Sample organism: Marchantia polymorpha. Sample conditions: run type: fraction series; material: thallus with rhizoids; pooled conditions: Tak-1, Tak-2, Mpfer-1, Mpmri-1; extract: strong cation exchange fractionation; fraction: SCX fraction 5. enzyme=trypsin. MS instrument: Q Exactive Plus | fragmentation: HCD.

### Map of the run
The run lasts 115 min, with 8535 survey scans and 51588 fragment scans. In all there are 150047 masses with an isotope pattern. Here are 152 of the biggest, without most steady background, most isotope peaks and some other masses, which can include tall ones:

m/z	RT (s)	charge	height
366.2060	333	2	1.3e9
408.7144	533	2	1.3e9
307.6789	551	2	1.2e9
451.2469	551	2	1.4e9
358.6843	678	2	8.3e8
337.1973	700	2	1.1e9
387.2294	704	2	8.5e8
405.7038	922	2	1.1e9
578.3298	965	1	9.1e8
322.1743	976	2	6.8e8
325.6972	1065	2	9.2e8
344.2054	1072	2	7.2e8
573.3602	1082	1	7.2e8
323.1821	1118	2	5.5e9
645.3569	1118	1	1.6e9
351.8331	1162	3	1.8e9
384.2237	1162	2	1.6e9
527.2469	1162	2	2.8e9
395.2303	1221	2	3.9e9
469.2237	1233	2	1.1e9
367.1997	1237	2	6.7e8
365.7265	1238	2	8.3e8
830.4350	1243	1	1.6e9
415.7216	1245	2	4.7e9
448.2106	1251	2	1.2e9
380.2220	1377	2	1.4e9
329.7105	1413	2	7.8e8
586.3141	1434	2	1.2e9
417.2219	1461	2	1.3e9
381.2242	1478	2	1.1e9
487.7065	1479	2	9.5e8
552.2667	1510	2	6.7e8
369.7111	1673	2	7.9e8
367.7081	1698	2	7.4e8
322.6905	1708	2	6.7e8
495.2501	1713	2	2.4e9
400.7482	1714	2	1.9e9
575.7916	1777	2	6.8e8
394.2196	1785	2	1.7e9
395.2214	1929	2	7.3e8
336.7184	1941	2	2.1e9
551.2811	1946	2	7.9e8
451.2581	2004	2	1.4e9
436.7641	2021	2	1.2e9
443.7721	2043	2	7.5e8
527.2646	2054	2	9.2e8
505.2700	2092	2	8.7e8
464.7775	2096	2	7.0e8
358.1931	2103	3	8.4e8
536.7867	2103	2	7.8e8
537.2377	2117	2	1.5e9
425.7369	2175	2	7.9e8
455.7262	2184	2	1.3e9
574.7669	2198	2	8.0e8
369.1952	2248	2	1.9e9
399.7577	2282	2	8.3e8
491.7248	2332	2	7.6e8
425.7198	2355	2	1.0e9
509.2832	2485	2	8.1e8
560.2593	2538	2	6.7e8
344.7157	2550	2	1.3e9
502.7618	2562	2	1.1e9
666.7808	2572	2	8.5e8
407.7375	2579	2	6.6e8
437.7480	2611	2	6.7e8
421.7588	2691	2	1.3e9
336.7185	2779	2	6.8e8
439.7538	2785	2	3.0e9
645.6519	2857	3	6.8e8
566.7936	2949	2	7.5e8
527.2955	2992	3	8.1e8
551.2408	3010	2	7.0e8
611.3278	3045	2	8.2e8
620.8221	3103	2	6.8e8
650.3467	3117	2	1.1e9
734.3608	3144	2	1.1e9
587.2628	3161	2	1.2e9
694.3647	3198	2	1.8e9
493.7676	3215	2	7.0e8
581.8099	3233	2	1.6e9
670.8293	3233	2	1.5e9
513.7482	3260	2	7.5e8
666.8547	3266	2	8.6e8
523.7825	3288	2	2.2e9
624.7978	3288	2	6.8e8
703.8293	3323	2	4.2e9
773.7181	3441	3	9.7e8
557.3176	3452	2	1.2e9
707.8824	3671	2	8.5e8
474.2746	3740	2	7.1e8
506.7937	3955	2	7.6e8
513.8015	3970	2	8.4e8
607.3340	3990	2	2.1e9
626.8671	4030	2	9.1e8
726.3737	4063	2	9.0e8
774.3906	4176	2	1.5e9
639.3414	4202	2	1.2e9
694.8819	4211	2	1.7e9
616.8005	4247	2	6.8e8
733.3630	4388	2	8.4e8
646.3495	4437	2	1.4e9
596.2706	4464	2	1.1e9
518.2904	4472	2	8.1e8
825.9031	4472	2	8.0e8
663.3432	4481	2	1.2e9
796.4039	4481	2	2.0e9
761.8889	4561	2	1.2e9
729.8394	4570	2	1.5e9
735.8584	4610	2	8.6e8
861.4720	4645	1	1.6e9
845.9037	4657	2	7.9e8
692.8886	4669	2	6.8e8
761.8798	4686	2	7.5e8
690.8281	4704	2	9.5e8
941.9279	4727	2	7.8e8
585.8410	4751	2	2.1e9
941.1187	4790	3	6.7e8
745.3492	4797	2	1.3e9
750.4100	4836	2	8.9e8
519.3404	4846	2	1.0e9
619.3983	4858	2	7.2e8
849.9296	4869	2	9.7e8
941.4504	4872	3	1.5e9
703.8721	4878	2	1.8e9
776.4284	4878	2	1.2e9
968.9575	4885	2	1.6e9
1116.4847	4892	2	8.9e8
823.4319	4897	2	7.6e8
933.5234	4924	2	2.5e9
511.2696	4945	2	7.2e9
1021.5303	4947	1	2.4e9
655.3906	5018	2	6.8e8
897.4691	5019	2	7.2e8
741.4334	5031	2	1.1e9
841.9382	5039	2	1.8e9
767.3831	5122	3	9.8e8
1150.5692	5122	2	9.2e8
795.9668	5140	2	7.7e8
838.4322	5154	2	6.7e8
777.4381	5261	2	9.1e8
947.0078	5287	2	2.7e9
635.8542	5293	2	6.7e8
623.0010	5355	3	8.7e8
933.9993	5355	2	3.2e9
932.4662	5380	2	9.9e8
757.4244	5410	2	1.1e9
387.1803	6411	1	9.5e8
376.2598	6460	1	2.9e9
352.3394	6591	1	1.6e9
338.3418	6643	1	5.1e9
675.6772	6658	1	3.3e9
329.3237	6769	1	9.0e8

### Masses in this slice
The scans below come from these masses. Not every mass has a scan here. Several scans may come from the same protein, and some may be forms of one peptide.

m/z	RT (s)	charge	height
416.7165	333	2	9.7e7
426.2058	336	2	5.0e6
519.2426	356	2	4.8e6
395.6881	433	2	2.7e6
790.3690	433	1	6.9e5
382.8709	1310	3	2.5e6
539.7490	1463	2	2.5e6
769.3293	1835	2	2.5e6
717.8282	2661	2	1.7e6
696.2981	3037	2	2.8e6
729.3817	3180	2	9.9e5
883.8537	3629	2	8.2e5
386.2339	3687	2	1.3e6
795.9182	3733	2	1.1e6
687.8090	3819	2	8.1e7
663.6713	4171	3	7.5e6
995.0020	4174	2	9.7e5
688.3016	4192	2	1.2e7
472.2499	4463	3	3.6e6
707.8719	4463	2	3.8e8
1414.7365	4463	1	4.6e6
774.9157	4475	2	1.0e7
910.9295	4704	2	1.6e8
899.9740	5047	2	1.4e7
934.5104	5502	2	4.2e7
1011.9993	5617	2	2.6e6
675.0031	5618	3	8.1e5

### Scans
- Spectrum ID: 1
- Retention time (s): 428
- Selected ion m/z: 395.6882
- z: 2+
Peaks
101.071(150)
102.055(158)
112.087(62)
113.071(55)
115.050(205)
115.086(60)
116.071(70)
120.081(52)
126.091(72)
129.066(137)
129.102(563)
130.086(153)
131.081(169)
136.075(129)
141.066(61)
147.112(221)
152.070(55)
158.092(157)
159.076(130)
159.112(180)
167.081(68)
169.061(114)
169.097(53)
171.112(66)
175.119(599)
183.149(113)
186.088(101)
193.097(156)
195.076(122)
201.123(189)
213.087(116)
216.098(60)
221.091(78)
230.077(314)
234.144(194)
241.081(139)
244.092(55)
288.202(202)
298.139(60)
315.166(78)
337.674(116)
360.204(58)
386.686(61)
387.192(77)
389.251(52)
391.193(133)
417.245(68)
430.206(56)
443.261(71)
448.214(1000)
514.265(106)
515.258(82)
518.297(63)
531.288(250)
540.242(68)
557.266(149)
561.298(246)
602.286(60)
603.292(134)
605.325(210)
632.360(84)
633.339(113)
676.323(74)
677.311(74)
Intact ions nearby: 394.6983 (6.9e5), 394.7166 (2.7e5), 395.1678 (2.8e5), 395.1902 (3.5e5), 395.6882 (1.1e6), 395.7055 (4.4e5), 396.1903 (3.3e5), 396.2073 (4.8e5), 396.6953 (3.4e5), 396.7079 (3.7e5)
Assignment: GGDLGSER, 98%
Fragment annotation:
Imm-E: 102.055
Imm-R-NH3: 112.087
b_2: 115.050
y_1-NH3: 158.092
y_1: 175.119
y_4-NH3(2+): 216.098
b_3: 230.077
precursor-H2O(2+): 386.686
y_3: 391.193
y_4-H2O: 430.206
y_4: 448.214
y_5: 561.298
y_6: 676.323

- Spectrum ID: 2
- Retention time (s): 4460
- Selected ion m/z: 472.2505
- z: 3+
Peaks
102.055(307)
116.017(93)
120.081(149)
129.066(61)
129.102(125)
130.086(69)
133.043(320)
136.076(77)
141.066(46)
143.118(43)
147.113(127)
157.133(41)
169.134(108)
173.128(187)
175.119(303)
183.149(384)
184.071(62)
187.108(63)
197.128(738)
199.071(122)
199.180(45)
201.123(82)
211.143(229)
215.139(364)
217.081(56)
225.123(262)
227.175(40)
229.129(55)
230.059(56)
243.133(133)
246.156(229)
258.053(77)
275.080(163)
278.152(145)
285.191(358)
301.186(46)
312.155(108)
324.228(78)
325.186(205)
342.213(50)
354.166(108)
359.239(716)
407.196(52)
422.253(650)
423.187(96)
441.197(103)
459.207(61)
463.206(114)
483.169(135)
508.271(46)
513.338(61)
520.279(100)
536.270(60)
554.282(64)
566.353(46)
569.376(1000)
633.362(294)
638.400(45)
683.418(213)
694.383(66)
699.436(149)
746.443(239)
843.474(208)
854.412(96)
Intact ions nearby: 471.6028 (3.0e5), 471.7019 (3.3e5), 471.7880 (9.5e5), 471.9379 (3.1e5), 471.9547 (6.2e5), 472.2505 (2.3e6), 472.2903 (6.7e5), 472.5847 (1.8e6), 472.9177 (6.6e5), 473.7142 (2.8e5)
Assignment: ELESIC[Carbamidomethyl]NPIIAR, 99%
Fragment annotation:
a_1: 102.055
Imm-C(cam): 133.043
y_1: 175.119
a_2: 215.139
b_2-H2O: 225.123
y_2-NH3: 229.129
b_2: 243.133
y_2: 246.156
y_5(2+): 285.191
PII internal: 324.228
NPI internal: 325.186
y_6(2+): 342.213
b_3-H2O: 354.166
y_3: 359.239
b_4-H2O: 441.197
b_4: 459.207
b_5-H2O: 554.282
y_5: 569.376
y_6: 683.418
Probable second peptide in the scan: VPIIIEMK/2 at m/z 471.79, with y_1 147.113, b_2 197.128, y_2 278.152, y_3 407.196, y_4 520.279, y_5 633.362, y_6 746.443

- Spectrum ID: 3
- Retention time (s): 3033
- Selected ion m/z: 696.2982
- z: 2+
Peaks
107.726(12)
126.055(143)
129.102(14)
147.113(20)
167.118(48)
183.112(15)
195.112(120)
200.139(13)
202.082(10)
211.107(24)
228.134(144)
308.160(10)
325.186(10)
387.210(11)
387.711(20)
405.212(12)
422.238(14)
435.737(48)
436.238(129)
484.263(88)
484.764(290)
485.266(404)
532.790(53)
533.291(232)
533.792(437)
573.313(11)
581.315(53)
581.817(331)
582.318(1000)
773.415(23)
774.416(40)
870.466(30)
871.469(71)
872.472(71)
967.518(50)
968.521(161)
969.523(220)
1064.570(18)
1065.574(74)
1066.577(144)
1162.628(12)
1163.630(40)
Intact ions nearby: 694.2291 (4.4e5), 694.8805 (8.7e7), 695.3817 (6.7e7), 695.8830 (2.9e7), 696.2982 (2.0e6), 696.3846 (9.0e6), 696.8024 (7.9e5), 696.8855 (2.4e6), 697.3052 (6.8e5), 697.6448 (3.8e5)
Assignment: no peptide assigned

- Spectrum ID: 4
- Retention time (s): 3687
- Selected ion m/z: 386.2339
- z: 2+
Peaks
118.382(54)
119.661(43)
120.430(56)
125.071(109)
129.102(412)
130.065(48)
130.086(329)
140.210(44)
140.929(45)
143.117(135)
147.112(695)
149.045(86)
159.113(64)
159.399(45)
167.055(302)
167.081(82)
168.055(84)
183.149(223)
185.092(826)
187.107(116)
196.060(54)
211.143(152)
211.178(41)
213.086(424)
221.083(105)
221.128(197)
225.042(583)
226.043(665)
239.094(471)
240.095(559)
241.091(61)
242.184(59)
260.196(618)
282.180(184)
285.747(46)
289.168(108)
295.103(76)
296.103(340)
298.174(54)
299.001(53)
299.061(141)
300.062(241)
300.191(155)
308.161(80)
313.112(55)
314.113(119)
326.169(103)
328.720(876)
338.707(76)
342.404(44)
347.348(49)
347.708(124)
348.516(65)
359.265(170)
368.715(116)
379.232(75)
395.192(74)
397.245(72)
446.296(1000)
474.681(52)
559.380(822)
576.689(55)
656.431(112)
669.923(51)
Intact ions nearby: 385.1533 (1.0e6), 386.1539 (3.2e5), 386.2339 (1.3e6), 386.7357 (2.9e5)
Assignment: DPLSVLK, 99%
Fragment annotation:
y_1-H2O: 129.102
y_1-NH3: 130.086
y_1: 147.112
SV-CO internal: 159.113
PL-CO internal: 183.149
a_2: 185.092
SV internal: 187.107
PL internal: 211.143
b_2: 213.086
y_2-H2O: 242.184
y_2: 260.196
LSV-H2O internal: 282.180
a_3: 298.174
LSV internal: 300.191
b_3-H2O: 308.161
b_3: 326.169
y_6(2+): 328.720
y_3: 359.265
b_4-H2O: 395.192
PLSV internal: 397.245
y_4: 446.296
y_5: 559.380
y_6: 656.431

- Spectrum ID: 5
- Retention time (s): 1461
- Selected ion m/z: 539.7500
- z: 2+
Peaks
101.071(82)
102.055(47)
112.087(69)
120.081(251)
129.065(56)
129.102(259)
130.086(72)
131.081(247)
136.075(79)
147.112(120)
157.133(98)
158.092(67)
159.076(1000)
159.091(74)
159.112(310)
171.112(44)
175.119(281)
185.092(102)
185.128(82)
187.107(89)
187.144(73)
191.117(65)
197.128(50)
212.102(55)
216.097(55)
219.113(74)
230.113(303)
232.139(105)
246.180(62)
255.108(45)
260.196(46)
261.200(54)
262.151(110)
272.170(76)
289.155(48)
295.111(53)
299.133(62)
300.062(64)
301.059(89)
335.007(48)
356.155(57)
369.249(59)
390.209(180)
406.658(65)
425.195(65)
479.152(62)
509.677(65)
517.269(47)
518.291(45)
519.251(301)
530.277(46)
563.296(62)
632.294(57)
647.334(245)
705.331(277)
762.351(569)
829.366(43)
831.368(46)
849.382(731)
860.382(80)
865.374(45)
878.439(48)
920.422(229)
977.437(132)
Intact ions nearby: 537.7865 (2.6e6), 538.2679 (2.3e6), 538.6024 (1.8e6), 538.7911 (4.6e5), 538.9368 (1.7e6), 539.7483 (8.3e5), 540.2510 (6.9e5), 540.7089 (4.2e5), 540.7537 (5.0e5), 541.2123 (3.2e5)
Assignment: TGASGWEQSR, 99%
Fragment annotation:
Imm-Q: 101.071
Imm-E: 102.055
Imm-R-NH3: 112.087
GA internal: 129.065
a_2: 131.081
y_1-NH3: 158.092
b_2: 159.076
Imm-W: 159.091
y_1: 175.119
b_3-H2O: 212.102
QS internal: 216.097
b_3: 230.113
y_2: 262.151
b_4-H2O: 299.133
b_5-H2O: 356.155
y_3: 390.209
y_7(2+): 425.195
y_4: 519.251
y_5: 705.331
y_6: 762.351
y_7-H2O: 831.368
y_7: 849.382
y_8: 920.422
y_9: 977.437

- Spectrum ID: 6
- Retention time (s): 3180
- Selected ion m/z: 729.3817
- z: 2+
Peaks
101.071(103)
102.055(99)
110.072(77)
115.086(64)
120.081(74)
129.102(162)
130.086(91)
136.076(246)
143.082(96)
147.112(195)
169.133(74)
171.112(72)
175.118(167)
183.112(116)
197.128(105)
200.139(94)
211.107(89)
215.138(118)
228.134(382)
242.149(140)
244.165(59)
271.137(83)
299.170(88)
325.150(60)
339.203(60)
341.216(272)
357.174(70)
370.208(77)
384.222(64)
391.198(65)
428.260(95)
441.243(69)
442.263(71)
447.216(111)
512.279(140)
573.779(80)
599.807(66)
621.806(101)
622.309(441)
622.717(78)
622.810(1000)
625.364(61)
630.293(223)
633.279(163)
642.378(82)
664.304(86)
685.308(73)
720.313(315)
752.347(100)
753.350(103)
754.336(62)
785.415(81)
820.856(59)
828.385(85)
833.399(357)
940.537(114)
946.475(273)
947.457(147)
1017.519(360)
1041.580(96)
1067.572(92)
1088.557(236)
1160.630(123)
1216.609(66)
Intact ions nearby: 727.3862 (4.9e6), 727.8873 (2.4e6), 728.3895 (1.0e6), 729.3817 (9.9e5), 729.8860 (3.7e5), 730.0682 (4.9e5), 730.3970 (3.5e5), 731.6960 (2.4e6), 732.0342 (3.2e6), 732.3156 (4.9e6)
Assignment: AAVQAAILSGEGNEK, 99%
Fragment annotation:
Imm-Q: 101.071
Imm-E: 102.055
a_2: 115.086
y_1-H2O: 129.102
y_1-NH3: 130.086
b_2: 143.082
y_1: 147.112
b_3: 242.149
QAA internal: 271.137
AVQ internal: 299.170
b_4: 370.208
QAAI internal: 384.222
b_5: 441.243
y_4: 447.216
b_6: 512.279
y_12-H2O(2+): 599.807
b_7: 625.364
y_6: 633.279
y_7: 720.313
y_8: 833.399
y_9: 946.475
y_10: 1017.519
y_11: 1088.557
y_12: 1216.609

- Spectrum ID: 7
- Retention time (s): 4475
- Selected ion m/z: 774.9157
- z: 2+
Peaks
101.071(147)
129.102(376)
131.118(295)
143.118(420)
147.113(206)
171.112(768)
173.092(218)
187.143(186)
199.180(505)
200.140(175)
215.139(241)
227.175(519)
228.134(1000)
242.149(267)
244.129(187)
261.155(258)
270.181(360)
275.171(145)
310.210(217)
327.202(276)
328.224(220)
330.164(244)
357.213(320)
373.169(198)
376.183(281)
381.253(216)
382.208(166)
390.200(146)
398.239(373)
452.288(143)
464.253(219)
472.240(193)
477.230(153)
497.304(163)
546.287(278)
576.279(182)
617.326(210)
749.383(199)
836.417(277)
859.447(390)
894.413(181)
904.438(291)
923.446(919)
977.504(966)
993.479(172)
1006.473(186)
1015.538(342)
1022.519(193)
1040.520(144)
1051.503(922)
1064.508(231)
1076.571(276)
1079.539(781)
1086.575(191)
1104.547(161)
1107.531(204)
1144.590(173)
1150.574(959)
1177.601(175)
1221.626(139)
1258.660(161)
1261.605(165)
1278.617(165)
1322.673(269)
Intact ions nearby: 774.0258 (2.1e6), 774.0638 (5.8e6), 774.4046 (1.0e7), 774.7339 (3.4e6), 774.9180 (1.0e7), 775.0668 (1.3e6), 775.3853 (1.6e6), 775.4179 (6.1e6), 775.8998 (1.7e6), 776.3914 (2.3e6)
Assignment: ILTAAGVSSGIDM[Oxidation]GLK, 99%
Fragment annotation:
y_1-H2O: 129.102
y_1: 147.113
a_2: 199.180
b_2: 227.175
AGV internal: 228.134
TAA internal: 244.129
b_3-H2O: 310.210
b_3: 328.224
LTAA internal: 357.213
SGID internal: 373.169
b_4-H2O: 381.253
b_5-H2O: 452.288
y_4: 464.253
y_7: 749.383
y_8: 836.417
y_9-CH4SO: 859.447
y_9: 923.446
y_11-CH4SO: 1015.538
y_10: 1022.519
y_11: 1079.539
y_12-CH4SO: 1086.575
y_12: 1150.574
y_14-CH4SO: 1258.660
Probable second peptide in the scan: AVVQVFEGTAGIDNK/2 at m/z 774.41, with b_2 171.112, y_2 261.155, b_3 270.181, y_3 376.183, b_4 398.239, b_5 497.304, y_5 546.287, y_6 617.326, y_9 904.438, y_10 1051.503

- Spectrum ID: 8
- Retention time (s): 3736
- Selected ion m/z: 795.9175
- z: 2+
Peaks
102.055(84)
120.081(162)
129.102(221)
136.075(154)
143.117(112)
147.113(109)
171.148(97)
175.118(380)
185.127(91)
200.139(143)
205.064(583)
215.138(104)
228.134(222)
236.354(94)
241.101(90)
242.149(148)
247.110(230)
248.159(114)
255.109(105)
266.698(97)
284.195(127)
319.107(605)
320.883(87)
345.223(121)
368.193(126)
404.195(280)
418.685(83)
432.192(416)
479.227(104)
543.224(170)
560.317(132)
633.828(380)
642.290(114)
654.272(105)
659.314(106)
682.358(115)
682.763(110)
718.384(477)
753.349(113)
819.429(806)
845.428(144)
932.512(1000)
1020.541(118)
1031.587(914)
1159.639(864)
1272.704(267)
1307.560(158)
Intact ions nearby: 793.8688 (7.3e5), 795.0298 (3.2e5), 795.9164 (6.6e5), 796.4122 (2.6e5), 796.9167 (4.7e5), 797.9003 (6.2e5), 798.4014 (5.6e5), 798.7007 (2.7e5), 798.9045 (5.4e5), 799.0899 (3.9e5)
Assignment: M[Oxidation]GNIQVLTGTSGQIR, 99%
Fragment annotation:
y_1: 175.118
NI-CO internal: 200.139
b_2: 205.064
LT internal: 215.138
NI internal: 228.134
IQ internal: 242.149
b_3-CH4SO: 255.109
b_3: 319.107
b_4-CH4SO: 368.193
a_4: 404.195
b_4: 432.192
b_5-NH3: 543.224
y_5: 560.317
b_6-NH3: 642.290
b_6: 659.314
y_7: 718.384
y_8: 819.429
y_9: 932.512
y_10: 1031.587
y_11: 1159.639

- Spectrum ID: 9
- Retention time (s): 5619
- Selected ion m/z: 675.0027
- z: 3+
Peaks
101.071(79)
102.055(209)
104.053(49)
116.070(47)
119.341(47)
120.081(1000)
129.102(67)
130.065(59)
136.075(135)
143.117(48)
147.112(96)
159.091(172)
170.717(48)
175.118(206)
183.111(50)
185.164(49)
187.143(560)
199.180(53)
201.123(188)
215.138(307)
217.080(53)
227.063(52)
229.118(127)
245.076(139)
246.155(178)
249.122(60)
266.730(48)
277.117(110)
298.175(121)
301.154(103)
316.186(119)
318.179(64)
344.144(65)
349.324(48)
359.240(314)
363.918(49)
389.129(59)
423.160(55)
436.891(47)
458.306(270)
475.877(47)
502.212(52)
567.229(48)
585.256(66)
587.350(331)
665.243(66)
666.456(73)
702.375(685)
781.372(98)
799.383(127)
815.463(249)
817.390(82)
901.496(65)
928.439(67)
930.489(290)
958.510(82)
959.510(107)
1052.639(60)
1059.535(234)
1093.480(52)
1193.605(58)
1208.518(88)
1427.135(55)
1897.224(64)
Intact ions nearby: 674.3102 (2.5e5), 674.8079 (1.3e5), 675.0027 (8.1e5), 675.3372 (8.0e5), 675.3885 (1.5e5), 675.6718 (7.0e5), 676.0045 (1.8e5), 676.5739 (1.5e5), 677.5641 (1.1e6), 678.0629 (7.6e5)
Assignment: TLTIGDDTFEDLDEVIAR, 99%
Fragment annotation:
Imm-E: 102.055
Imm-F: 120.081
y_1: 175.118
a_2: 187.143
DL-CO internal: 201.123
b_2: 215.138
DT internal: 217.080
DL internal: 229.118
ED internal: 245.076
y_2: 246.155
TF internal: 249.122
FE internal: 277.117
b_3-H2O: 298.175
b_3: 316.186
DLD internal: 344.144
y_3: 359.240
GDDT internal: 389.129
y_4: 458.306
y_5: 587.350
y_6: 702.375
b_8-H2O: 799.383
y_7: 815.463
b_8: 817.390
y_8: 930.489
y_9: 1059.535
b_11: 1208.518

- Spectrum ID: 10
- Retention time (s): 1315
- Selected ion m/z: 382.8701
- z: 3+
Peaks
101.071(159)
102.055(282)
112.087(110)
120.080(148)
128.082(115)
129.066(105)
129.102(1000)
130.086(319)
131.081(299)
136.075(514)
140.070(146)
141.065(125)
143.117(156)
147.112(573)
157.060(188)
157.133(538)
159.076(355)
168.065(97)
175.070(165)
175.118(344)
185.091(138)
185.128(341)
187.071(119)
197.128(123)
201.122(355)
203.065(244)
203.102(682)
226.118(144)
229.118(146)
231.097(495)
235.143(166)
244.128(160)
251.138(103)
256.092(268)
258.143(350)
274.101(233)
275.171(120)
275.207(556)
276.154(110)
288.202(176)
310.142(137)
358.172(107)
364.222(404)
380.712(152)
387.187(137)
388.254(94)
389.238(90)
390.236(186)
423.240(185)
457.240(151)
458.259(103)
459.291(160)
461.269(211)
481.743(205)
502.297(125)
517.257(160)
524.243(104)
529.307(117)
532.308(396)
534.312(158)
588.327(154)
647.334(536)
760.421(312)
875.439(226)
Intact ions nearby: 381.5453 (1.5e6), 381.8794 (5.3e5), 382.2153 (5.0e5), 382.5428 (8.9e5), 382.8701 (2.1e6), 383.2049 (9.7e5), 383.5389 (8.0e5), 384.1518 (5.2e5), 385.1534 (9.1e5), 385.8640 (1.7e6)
Assignment: IASN[Deamidated]LDAADKK, 98%
Fragment annotation:
y_1-H2O: 129.102
y_1-NH3: 130.086
y_1: 147.112
a_2: 157.133
b_2: 185.128
ASN[Deamidated]-H2O internal: 256.092
y_5-NH3(2+): 258.143
ASN[Deamidated] internal: 274.101
y_2: 275.207
y_7(2+): 380.712
b_4: 387.187
y_3: 390.236
y_4: 461.269
y_9(2+): 481.743
y_10(2+): 517.257
y_5: 532.308
y_6: 647.334
y_7: 760.421
y_8: 875.439

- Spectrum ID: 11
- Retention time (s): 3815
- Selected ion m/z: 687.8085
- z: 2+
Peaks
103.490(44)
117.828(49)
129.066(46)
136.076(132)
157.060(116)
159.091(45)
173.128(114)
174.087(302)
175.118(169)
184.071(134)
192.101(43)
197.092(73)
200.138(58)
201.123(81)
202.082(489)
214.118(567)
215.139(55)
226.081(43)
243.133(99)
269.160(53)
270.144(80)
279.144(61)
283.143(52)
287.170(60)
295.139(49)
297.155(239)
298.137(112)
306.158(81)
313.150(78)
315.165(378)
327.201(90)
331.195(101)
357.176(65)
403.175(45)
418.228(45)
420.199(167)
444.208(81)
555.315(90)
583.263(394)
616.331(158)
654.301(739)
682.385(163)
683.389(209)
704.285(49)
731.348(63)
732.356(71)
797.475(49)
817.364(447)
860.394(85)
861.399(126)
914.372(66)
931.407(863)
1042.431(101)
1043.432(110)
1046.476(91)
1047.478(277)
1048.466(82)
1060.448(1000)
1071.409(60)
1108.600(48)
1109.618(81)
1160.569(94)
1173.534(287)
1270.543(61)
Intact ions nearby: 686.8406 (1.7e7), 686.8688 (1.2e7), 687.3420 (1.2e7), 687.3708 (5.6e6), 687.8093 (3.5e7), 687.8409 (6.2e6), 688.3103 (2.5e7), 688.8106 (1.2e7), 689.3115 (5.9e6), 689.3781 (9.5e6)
Assignment: NSLENYAYNMR, 99%
Fragment annotation:
Imm-Y: 136.076
SL-CO internal: 173.128
a_2: 174.087
y_1: 175.118
b_2-H2O: 184.071
SL internal: 201.123
b_2: 202.082
LE-CO internal: 215.139
LE internal: 243.133
a_3: 287.170
b_3-H2O: 297.155
b_3-NH3: 298.137
y_2: 306.158
b_3: 315.165
LEN internal: 357.176
y_3-NH3: 403.175
y_3: 420.199
b_4: 444.208
y_4: 583.263
y_5: 654.301
b_6-NH3: 704.285
y_6: 817.364
y_7-NH3: 914.372
y_7: 931.407
y_8-H2O: 1042.431
y_8-NH3: 1043.432
y_8: 1060.448
y_9: 1173.534
Probable second peptide in the scan: VNIWEDPTSPSK/2 at m/z 686.84, with b_2 214.118, b_3 327.201, y_3 331.195, y_4 418.228, y_6 616.331, y_8 860.394, y_9 1046.476

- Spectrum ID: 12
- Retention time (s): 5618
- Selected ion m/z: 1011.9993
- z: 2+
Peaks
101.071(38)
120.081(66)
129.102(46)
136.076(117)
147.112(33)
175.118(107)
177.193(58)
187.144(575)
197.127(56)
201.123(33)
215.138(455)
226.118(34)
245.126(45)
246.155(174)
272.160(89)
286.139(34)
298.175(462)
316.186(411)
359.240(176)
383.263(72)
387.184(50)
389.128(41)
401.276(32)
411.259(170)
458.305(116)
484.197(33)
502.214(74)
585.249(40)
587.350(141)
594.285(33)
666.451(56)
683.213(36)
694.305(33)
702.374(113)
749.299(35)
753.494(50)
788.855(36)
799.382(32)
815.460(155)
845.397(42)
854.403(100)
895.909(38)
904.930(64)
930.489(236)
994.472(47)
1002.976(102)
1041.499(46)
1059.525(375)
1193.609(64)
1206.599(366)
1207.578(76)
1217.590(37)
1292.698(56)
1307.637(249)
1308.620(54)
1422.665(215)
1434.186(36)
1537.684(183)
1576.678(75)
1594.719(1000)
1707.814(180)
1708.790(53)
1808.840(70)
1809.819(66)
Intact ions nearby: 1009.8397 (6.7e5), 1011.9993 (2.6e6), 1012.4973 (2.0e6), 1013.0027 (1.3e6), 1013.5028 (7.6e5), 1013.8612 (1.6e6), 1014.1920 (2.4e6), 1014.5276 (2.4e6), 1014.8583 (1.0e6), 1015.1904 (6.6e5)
Same neutral mass as scan 9, in a different charge state and at about the same time. The peaks in common include that scan's y_2, y_3, y_4, y_5, y_6, y_7, y_8 and y_9.
Assignment: TLTIGDDTFEDLDEVIAR, 99%
Fragment annotation:
Imm-F: 120.081
y_1: 175.118
a_2: 187.144
b_2-H2O: 197.127
b_2: 215.138
y_2: 246.155
TIG internal: 272.160
IGD internal: 286.139
b_3-H2O: 298.175
b_3: 316.186
y_3: 359.240
TIGD internal: 387.184
GDDT internal: 389.128
b_4-H2O: 411.259
y_4: 458.305
y_5: 587.350
y_6: 702.374
y_14-H2O(2+): 788.855
b_8-H2O: 799.382
y_7: 815.460
y_15-H2O(2+): 845.397
y_15(2+): 854.403
y_16-H2O(2+): 895.909
y_16(2+): 904.930
y_8: 930.489
precursor-H2O(2+): 1002.976
y_9: 1059.525
y_10: 1206.599
y_11: 1307.637
y_12: 1422.665
y_13: 1537.684
y_14: 1594.719
y_15: 1707.814
y_16: 1808.840

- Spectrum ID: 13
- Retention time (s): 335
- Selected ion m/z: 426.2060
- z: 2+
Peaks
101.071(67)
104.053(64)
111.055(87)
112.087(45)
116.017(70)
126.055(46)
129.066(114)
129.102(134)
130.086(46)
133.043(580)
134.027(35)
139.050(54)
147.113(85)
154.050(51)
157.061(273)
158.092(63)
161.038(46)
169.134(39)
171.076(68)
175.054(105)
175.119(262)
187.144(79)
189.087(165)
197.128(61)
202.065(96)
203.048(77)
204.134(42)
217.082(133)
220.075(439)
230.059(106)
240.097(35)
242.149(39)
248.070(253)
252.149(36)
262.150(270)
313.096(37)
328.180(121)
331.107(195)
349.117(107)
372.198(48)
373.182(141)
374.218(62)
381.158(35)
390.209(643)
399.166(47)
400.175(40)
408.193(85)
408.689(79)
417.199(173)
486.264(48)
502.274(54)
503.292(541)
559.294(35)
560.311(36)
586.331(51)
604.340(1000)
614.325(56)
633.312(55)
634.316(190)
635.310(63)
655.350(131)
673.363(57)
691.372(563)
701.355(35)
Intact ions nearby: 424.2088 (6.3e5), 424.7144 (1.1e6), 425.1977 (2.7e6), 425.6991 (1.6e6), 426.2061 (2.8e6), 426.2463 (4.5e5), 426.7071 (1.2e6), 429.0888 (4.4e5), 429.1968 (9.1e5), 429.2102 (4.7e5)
Assignment: C[Carbamidomethyl]STIQSR, 95%
Fragment annotation:
Imm-Q: 101.071
Imm-R-NH3: 112.087
a_1: 133.043
y_1-NH3: 158.092
ST-H2O internal: 171.076
y_1: 175.119
ST internal: 189.087
a_2: 220.075
b_2-H2O: 230.059
IQ internal: 242.149
b_2: 248.070
y_4(2+): 252.149
y_2: 262.150
b_3-H2O: 331.107
b_3: 349.117
y_3-H2O: 372.198
y_3-NH3: 373.182
y_3: 390.209
precursor-H2O(2+): 417.199
y_4-NH3: 486.264
y_4: 503.292
y_5-H2O: 586.331
y_5: 604.340
y_6-H2O: 673.363
y_6: 691.372

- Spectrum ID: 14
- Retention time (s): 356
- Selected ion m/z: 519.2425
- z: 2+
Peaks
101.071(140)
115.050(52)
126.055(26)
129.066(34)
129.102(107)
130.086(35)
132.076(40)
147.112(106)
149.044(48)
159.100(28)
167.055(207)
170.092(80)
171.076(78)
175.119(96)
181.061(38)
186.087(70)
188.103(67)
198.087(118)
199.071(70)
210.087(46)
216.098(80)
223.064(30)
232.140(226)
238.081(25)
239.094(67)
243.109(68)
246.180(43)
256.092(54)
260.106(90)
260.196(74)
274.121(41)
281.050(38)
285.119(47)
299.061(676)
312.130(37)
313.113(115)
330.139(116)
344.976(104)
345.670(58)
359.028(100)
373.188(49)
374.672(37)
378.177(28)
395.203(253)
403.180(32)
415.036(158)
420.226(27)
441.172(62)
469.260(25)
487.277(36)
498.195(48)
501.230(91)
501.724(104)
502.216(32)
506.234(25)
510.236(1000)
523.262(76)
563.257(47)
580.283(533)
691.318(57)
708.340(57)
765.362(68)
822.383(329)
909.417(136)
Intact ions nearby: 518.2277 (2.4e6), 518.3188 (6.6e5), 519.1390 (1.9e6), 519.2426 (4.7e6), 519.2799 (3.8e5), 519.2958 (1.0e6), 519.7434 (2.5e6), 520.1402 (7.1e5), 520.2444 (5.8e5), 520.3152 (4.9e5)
Assignment: QSGGQGQYGR, 99%
Fragment annotation:
a_1: 101.071
GG internal: 115.050
y_1: 175.119
GQ internal: 186.087
a_2: 188.103
b_2-H2O: 198.087
b_2-NH3: 199.071
b_2: 216.098
y_2: 232.140
GGQ internal: 243.109
b_3-NH3: 256.092
b_4-H2O: 312.130
b_4-NH3: 313.113
b_4: 330.139
y_7-NH3(2+): 374.672
y_3-NH3: 378.177
y_3: 395.203
y_8-NH3(2+): 403.180
b_5-NH3: 441.172
b_6-NH3: 498.195
y_4-NH3: 506.234
precursor-H2O(2+): 510.236
y_4: 523.262
y_5-NH3: 563.257
y_5: 580.283
y_6-NH3: 691.318
y_6: 708.340
y_7: 765.362
y_8: 822.383
y_9: 909.417

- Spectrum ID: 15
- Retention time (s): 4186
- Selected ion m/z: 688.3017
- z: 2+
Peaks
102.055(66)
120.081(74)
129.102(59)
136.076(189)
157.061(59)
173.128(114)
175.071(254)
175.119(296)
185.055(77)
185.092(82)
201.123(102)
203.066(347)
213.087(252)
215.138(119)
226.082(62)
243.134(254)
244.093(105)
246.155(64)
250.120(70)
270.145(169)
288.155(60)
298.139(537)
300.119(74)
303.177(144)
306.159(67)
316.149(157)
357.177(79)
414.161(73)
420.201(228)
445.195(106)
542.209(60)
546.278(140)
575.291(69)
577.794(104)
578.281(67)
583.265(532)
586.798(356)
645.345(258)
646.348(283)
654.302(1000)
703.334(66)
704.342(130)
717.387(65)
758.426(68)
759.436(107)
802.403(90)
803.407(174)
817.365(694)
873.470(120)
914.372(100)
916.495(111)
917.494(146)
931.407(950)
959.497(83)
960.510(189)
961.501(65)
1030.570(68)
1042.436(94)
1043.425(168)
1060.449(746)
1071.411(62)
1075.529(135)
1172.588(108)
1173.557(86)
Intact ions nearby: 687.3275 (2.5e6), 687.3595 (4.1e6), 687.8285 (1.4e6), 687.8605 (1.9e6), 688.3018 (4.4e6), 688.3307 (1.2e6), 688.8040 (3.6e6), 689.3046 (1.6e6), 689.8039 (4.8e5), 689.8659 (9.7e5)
Against scan 11, the neutral mass is about 0.99 Da heavier. The peaks in common include that scan's y_1, y_2, y_3, y_4, y_5, y_6, y_7 and y_8. Shifted by that mass: that scan's b_2 to 203.066, b_3 to 316.149, b_4 to 445.195.
Assignment: N[Deamidated]SLENYAYNMR, 99%
Fragment annotation:
Imm-E: 102.055
Imm-Y: 136.076
SL-CO internal: 173.128
a_2: 175.071
y_1: 175.119
b_2-H2O: 185.055
SL internal: 201.123
b_2: 203.066
LE-CO internal: 215.138
EN-H2O internal: 226.082
LE internal: 243.134
EN internal: 244.093
a_3: 288.155
b_3-H2O: 298.139
y_2: 306.159
b_3: 316.149
LEN internal: 357.177
y_3: 420.201
b_4: 445.195
b_5-NH3: 542.209
y_4: 583.265
y_5: 654.302
y_6: 817.365
y_7: 931.407
y_8-H2O: 1042.436
y_8-NH3: 1043.425
y_8: 1060.449

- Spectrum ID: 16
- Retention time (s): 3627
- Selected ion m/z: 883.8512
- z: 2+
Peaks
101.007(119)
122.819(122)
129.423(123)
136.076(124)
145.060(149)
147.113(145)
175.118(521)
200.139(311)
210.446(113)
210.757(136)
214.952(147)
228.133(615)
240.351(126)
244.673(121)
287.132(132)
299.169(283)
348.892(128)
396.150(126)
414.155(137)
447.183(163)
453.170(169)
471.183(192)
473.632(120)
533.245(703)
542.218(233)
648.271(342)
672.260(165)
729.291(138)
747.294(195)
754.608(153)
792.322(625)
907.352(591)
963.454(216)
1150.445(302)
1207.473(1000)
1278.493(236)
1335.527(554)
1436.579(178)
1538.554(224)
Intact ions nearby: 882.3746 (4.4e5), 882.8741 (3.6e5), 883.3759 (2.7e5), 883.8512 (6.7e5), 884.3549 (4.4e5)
Assignment: SGEGTGAGGWDGSN[Deamidated]GWDR, 99%
Fragment annotation:
b_2: 145.060
y_1: 175.118
GTGA internal: 287.132
b_6-H2O: 471.183
y_4: 533.245
b_7-H2O: 542.218
y_5: 648.271
y_7: 792.322
y_8: 907.352
y_10: 1150.445
y_11: 1207.473
y_13: 1335.527
y_14: 1436.579

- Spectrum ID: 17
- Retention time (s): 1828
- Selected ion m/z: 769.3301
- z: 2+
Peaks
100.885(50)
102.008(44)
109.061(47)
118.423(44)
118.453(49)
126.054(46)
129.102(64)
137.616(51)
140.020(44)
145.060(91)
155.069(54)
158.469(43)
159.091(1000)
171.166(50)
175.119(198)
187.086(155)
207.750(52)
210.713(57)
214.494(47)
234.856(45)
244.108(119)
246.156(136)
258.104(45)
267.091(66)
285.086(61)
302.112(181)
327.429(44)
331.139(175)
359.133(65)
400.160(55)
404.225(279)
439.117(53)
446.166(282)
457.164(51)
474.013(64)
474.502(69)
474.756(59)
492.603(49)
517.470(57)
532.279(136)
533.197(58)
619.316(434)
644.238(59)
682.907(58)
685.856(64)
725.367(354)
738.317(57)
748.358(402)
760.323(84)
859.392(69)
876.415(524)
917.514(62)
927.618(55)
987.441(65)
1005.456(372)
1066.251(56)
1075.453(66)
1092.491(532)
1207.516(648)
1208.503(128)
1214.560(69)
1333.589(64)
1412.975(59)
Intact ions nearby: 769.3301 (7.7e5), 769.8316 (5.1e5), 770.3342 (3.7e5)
Assignment: SGWDSEQESQGTAR, 99%
Fragment annotation:
b_2: 145.060
Imm-W: 159.091
y_1: 175.119
GW internal: 244.108
y_2: 246.156
WD internal: 302.112
b_3: 331.139
GWD internal: 359.133
y_4: 404.225
b_4: 446.166
y_5: 532.279
b_5: 533.197
y_6: 619.316
y_7: 748.358
precursor-H2O(2+): 760.323
y_8-NH3: 859.392
y_8: 876.415
y_9-H2O: 987.441
y_9: 1005.456
y_10-NH3: 1075.453
y_10: 1092.491
y_11: 1207.516

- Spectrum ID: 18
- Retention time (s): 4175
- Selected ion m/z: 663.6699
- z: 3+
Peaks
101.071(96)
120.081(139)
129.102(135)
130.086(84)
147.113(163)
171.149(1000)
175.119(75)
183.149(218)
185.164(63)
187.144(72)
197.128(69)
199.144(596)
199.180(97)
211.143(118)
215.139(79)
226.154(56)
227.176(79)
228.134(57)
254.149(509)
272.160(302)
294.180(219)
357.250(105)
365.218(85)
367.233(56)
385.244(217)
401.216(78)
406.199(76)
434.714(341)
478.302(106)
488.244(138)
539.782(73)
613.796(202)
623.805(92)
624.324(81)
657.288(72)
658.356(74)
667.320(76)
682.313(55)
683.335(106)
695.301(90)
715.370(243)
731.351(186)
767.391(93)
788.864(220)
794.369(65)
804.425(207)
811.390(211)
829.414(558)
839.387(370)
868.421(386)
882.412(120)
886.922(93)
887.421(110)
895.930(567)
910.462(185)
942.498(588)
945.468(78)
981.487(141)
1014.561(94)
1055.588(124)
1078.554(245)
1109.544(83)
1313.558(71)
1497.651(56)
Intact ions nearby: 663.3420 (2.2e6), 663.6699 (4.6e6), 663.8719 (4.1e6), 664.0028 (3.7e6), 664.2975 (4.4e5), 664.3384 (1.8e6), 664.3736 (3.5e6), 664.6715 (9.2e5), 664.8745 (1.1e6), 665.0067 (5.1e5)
Assignment: VVLTDGASHQVDSSDLAFK, 99%
Fragment annotation:
Imm-Q: 101.071
Imm-F: 120.081
y_1-H2O: 129.102
y_1-NH3: 130.086
y_1: 147.113
a_2: 171.149
LT-CO internal: 187.144
LT-H2O internal: 197.128
b_2: 199.144
LT internal: 215.139
QV internal: 228.134
y_2: 294.180
y_3: 365.218
y_4: 478.302
y_11(2+): 623.805
y_12(2+): 667.320
y_14(2+): 731.351
y_7: 767.391
y_15(2+): 788.864
y_16(2+): 839.387
y_8: 882.412
y_17-H2O(2+): 886.922
y_17-NH3(2+): 887.421
y_17(2+): 895.930
y_18(2+): 945.468
y_9: 981.487
y_10: 1109.544

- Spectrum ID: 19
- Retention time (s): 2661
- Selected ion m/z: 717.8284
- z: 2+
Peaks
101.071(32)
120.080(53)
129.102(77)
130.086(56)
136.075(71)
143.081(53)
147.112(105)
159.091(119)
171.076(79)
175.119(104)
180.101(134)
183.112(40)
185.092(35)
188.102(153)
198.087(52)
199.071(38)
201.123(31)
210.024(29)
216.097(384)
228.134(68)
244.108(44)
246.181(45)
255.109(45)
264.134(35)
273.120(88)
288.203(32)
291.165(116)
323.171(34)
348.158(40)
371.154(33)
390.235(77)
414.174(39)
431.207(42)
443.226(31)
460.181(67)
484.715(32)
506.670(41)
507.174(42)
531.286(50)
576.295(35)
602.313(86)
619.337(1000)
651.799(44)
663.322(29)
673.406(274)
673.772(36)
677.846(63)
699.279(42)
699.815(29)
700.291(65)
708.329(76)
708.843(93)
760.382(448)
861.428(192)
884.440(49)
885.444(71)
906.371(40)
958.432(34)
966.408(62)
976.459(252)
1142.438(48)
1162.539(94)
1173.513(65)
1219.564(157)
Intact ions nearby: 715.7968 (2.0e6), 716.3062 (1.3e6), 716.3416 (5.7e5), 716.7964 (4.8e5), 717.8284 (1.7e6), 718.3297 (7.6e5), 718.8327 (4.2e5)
Assignment: NTGWDTPSGEVGSK, 99%
Fragment annotation:
y_1-H2O: 129.102
y_1-NH3: 130.086
y_1: 147.112
Imm-W: 159.091
PS internal: 185.092
a_2: 188.102
b_2-H2O: 198.087
b_2-NH3: 199.071
b_2: 216.097
GW internal: 244.108
b_3-H2O: 255.109
b_3: 273.120
y_3: 291.165
PSGE internal: 371.154
y_4: 390.235
TGWD internal: 460.181
y_6: 576.295
y_13-H2O(2+): 651.799
y_7: 663.322
y_8: 760.382
y_9: 861.428
y_10-H2O: 958.432
y_10: 976.459
y_11: 1162.539
y_12: 1219.564

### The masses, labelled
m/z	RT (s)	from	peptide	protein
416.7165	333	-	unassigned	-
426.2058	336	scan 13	C[Carbamidomethyl]STIQSR	Peroxidase (A0A176VF45)
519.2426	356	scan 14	QSGGQGQYGR	Elongation factor G, mitochondrial (A0A176VXI1)
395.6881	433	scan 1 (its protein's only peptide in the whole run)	GGDLGSER	Uncharacterized protein (A0AAF6BSX7) (rests on one peptide)
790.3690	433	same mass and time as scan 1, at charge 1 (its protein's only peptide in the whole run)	GGDLGSER	Uncharacterized protein (A0AAF6BSX7) (rests on one peptide)
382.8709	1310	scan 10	IASN[Deamidated]LDAADKK	Uncharacterized protein (A0A176VKF2)
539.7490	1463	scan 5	TGASGWEQSR	S1 motif domain-containing protein (A0A176VE59)
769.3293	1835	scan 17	SGWDSEQESQGTAR	S1 motif domain-containing protein (A0A176VE59)
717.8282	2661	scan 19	NTGWDTPSGEVGSK	S1 motif domain-containing protein (A0A176VE59)
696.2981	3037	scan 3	unassigned	-
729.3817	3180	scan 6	AAVQAAILSGEGNEK	Uncharacterized protein (A0A176VKF2)
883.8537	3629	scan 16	SGEGTGAGGWDGSN[Deamidated]GWDR	S1 motif domain-containing protein (A0A176VE59)
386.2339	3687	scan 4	DPLSVLK	S1 motif domain-containing protein (A0A176VE59)
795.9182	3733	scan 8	M[Oxidation]GNIQVLTGTSGQIR	Peroxidase (A0A176VF45)
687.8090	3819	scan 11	NSLENYAYNMR	Uncharacterized protein (A0A176VKF2)
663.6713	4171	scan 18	VVLTDGASHQVDSSDLAFK	Elongation factor G, mitochondrial (A0A176VXI1)
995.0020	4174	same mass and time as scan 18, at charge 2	VVLTDGASHQVDSSDLAFK	Elongation factor G, mitochondrial (A0A176VXI1)
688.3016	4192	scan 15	N[Deamidated]SLENYAYNMR	Uncharacterized protein (A0A176VKF2)
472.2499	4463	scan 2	ELESIC[Carbamidomethyl]NPIIAR	Uncharacterized protein (A0A176VKF2)
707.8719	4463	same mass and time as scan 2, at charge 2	ELESIC[Carbamidomethyl]NPIIAR	Uncharacterized protein (A0A176VKF2)
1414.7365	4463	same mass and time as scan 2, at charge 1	ELESIC[Carbamidomethyl]NPIIAR	Uncharacterized protein (A0A176VKF2)
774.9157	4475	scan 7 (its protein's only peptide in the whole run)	ILTAAGVSSGIDM[Oxidation]GLK	DJ-1/PfpI domain-containing protein (A0A176VLF2) (rests on one peptide)
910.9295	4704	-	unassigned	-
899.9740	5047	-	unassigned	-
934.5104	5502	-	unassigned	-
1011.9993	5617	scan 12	TLTIGDDTFEDLDEVIAR	S1 motif domain-containing protein (A0A176VE59)
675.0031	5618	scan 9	TLTIGDDTFEDLDEVIAR	S1 motif domain-containing protein (A0A176VE59)

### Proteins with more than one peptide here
- Scans 2, 6, 10, 11 and 15: 4 peptides of Uncharacterized protein (AXG93_3506s1130, A0A176VKF2). These scans cover residues 379-393, 546-556, 564-574 and 604-615 of its 650 residues.
- Scans 4, 5, 9, 12, 16, 17 and 19: 6 peptides of S1 motif domain-containing protein (AXG93_4448s1170, A0A176VE59). These scans cover residues 568-574, 1340-1357, 1497-1514, 1687-1700, 1721-1730 and 1882-1895 of its 2094 residues.
- Scans 8 and 13: 2 peptides of Peroxidase (AXG93_3542s1000, A0A176VF45). These scans cover residues 225-231 and 328-342 of its 350 residues.
- Scans 14 and 18: 2 peptides of Elongation factor G, mitochondrial (AXG93_1543s1410, A0A176VXI1). These scans cover residues 558-567 and 627-645 of its 760 residues.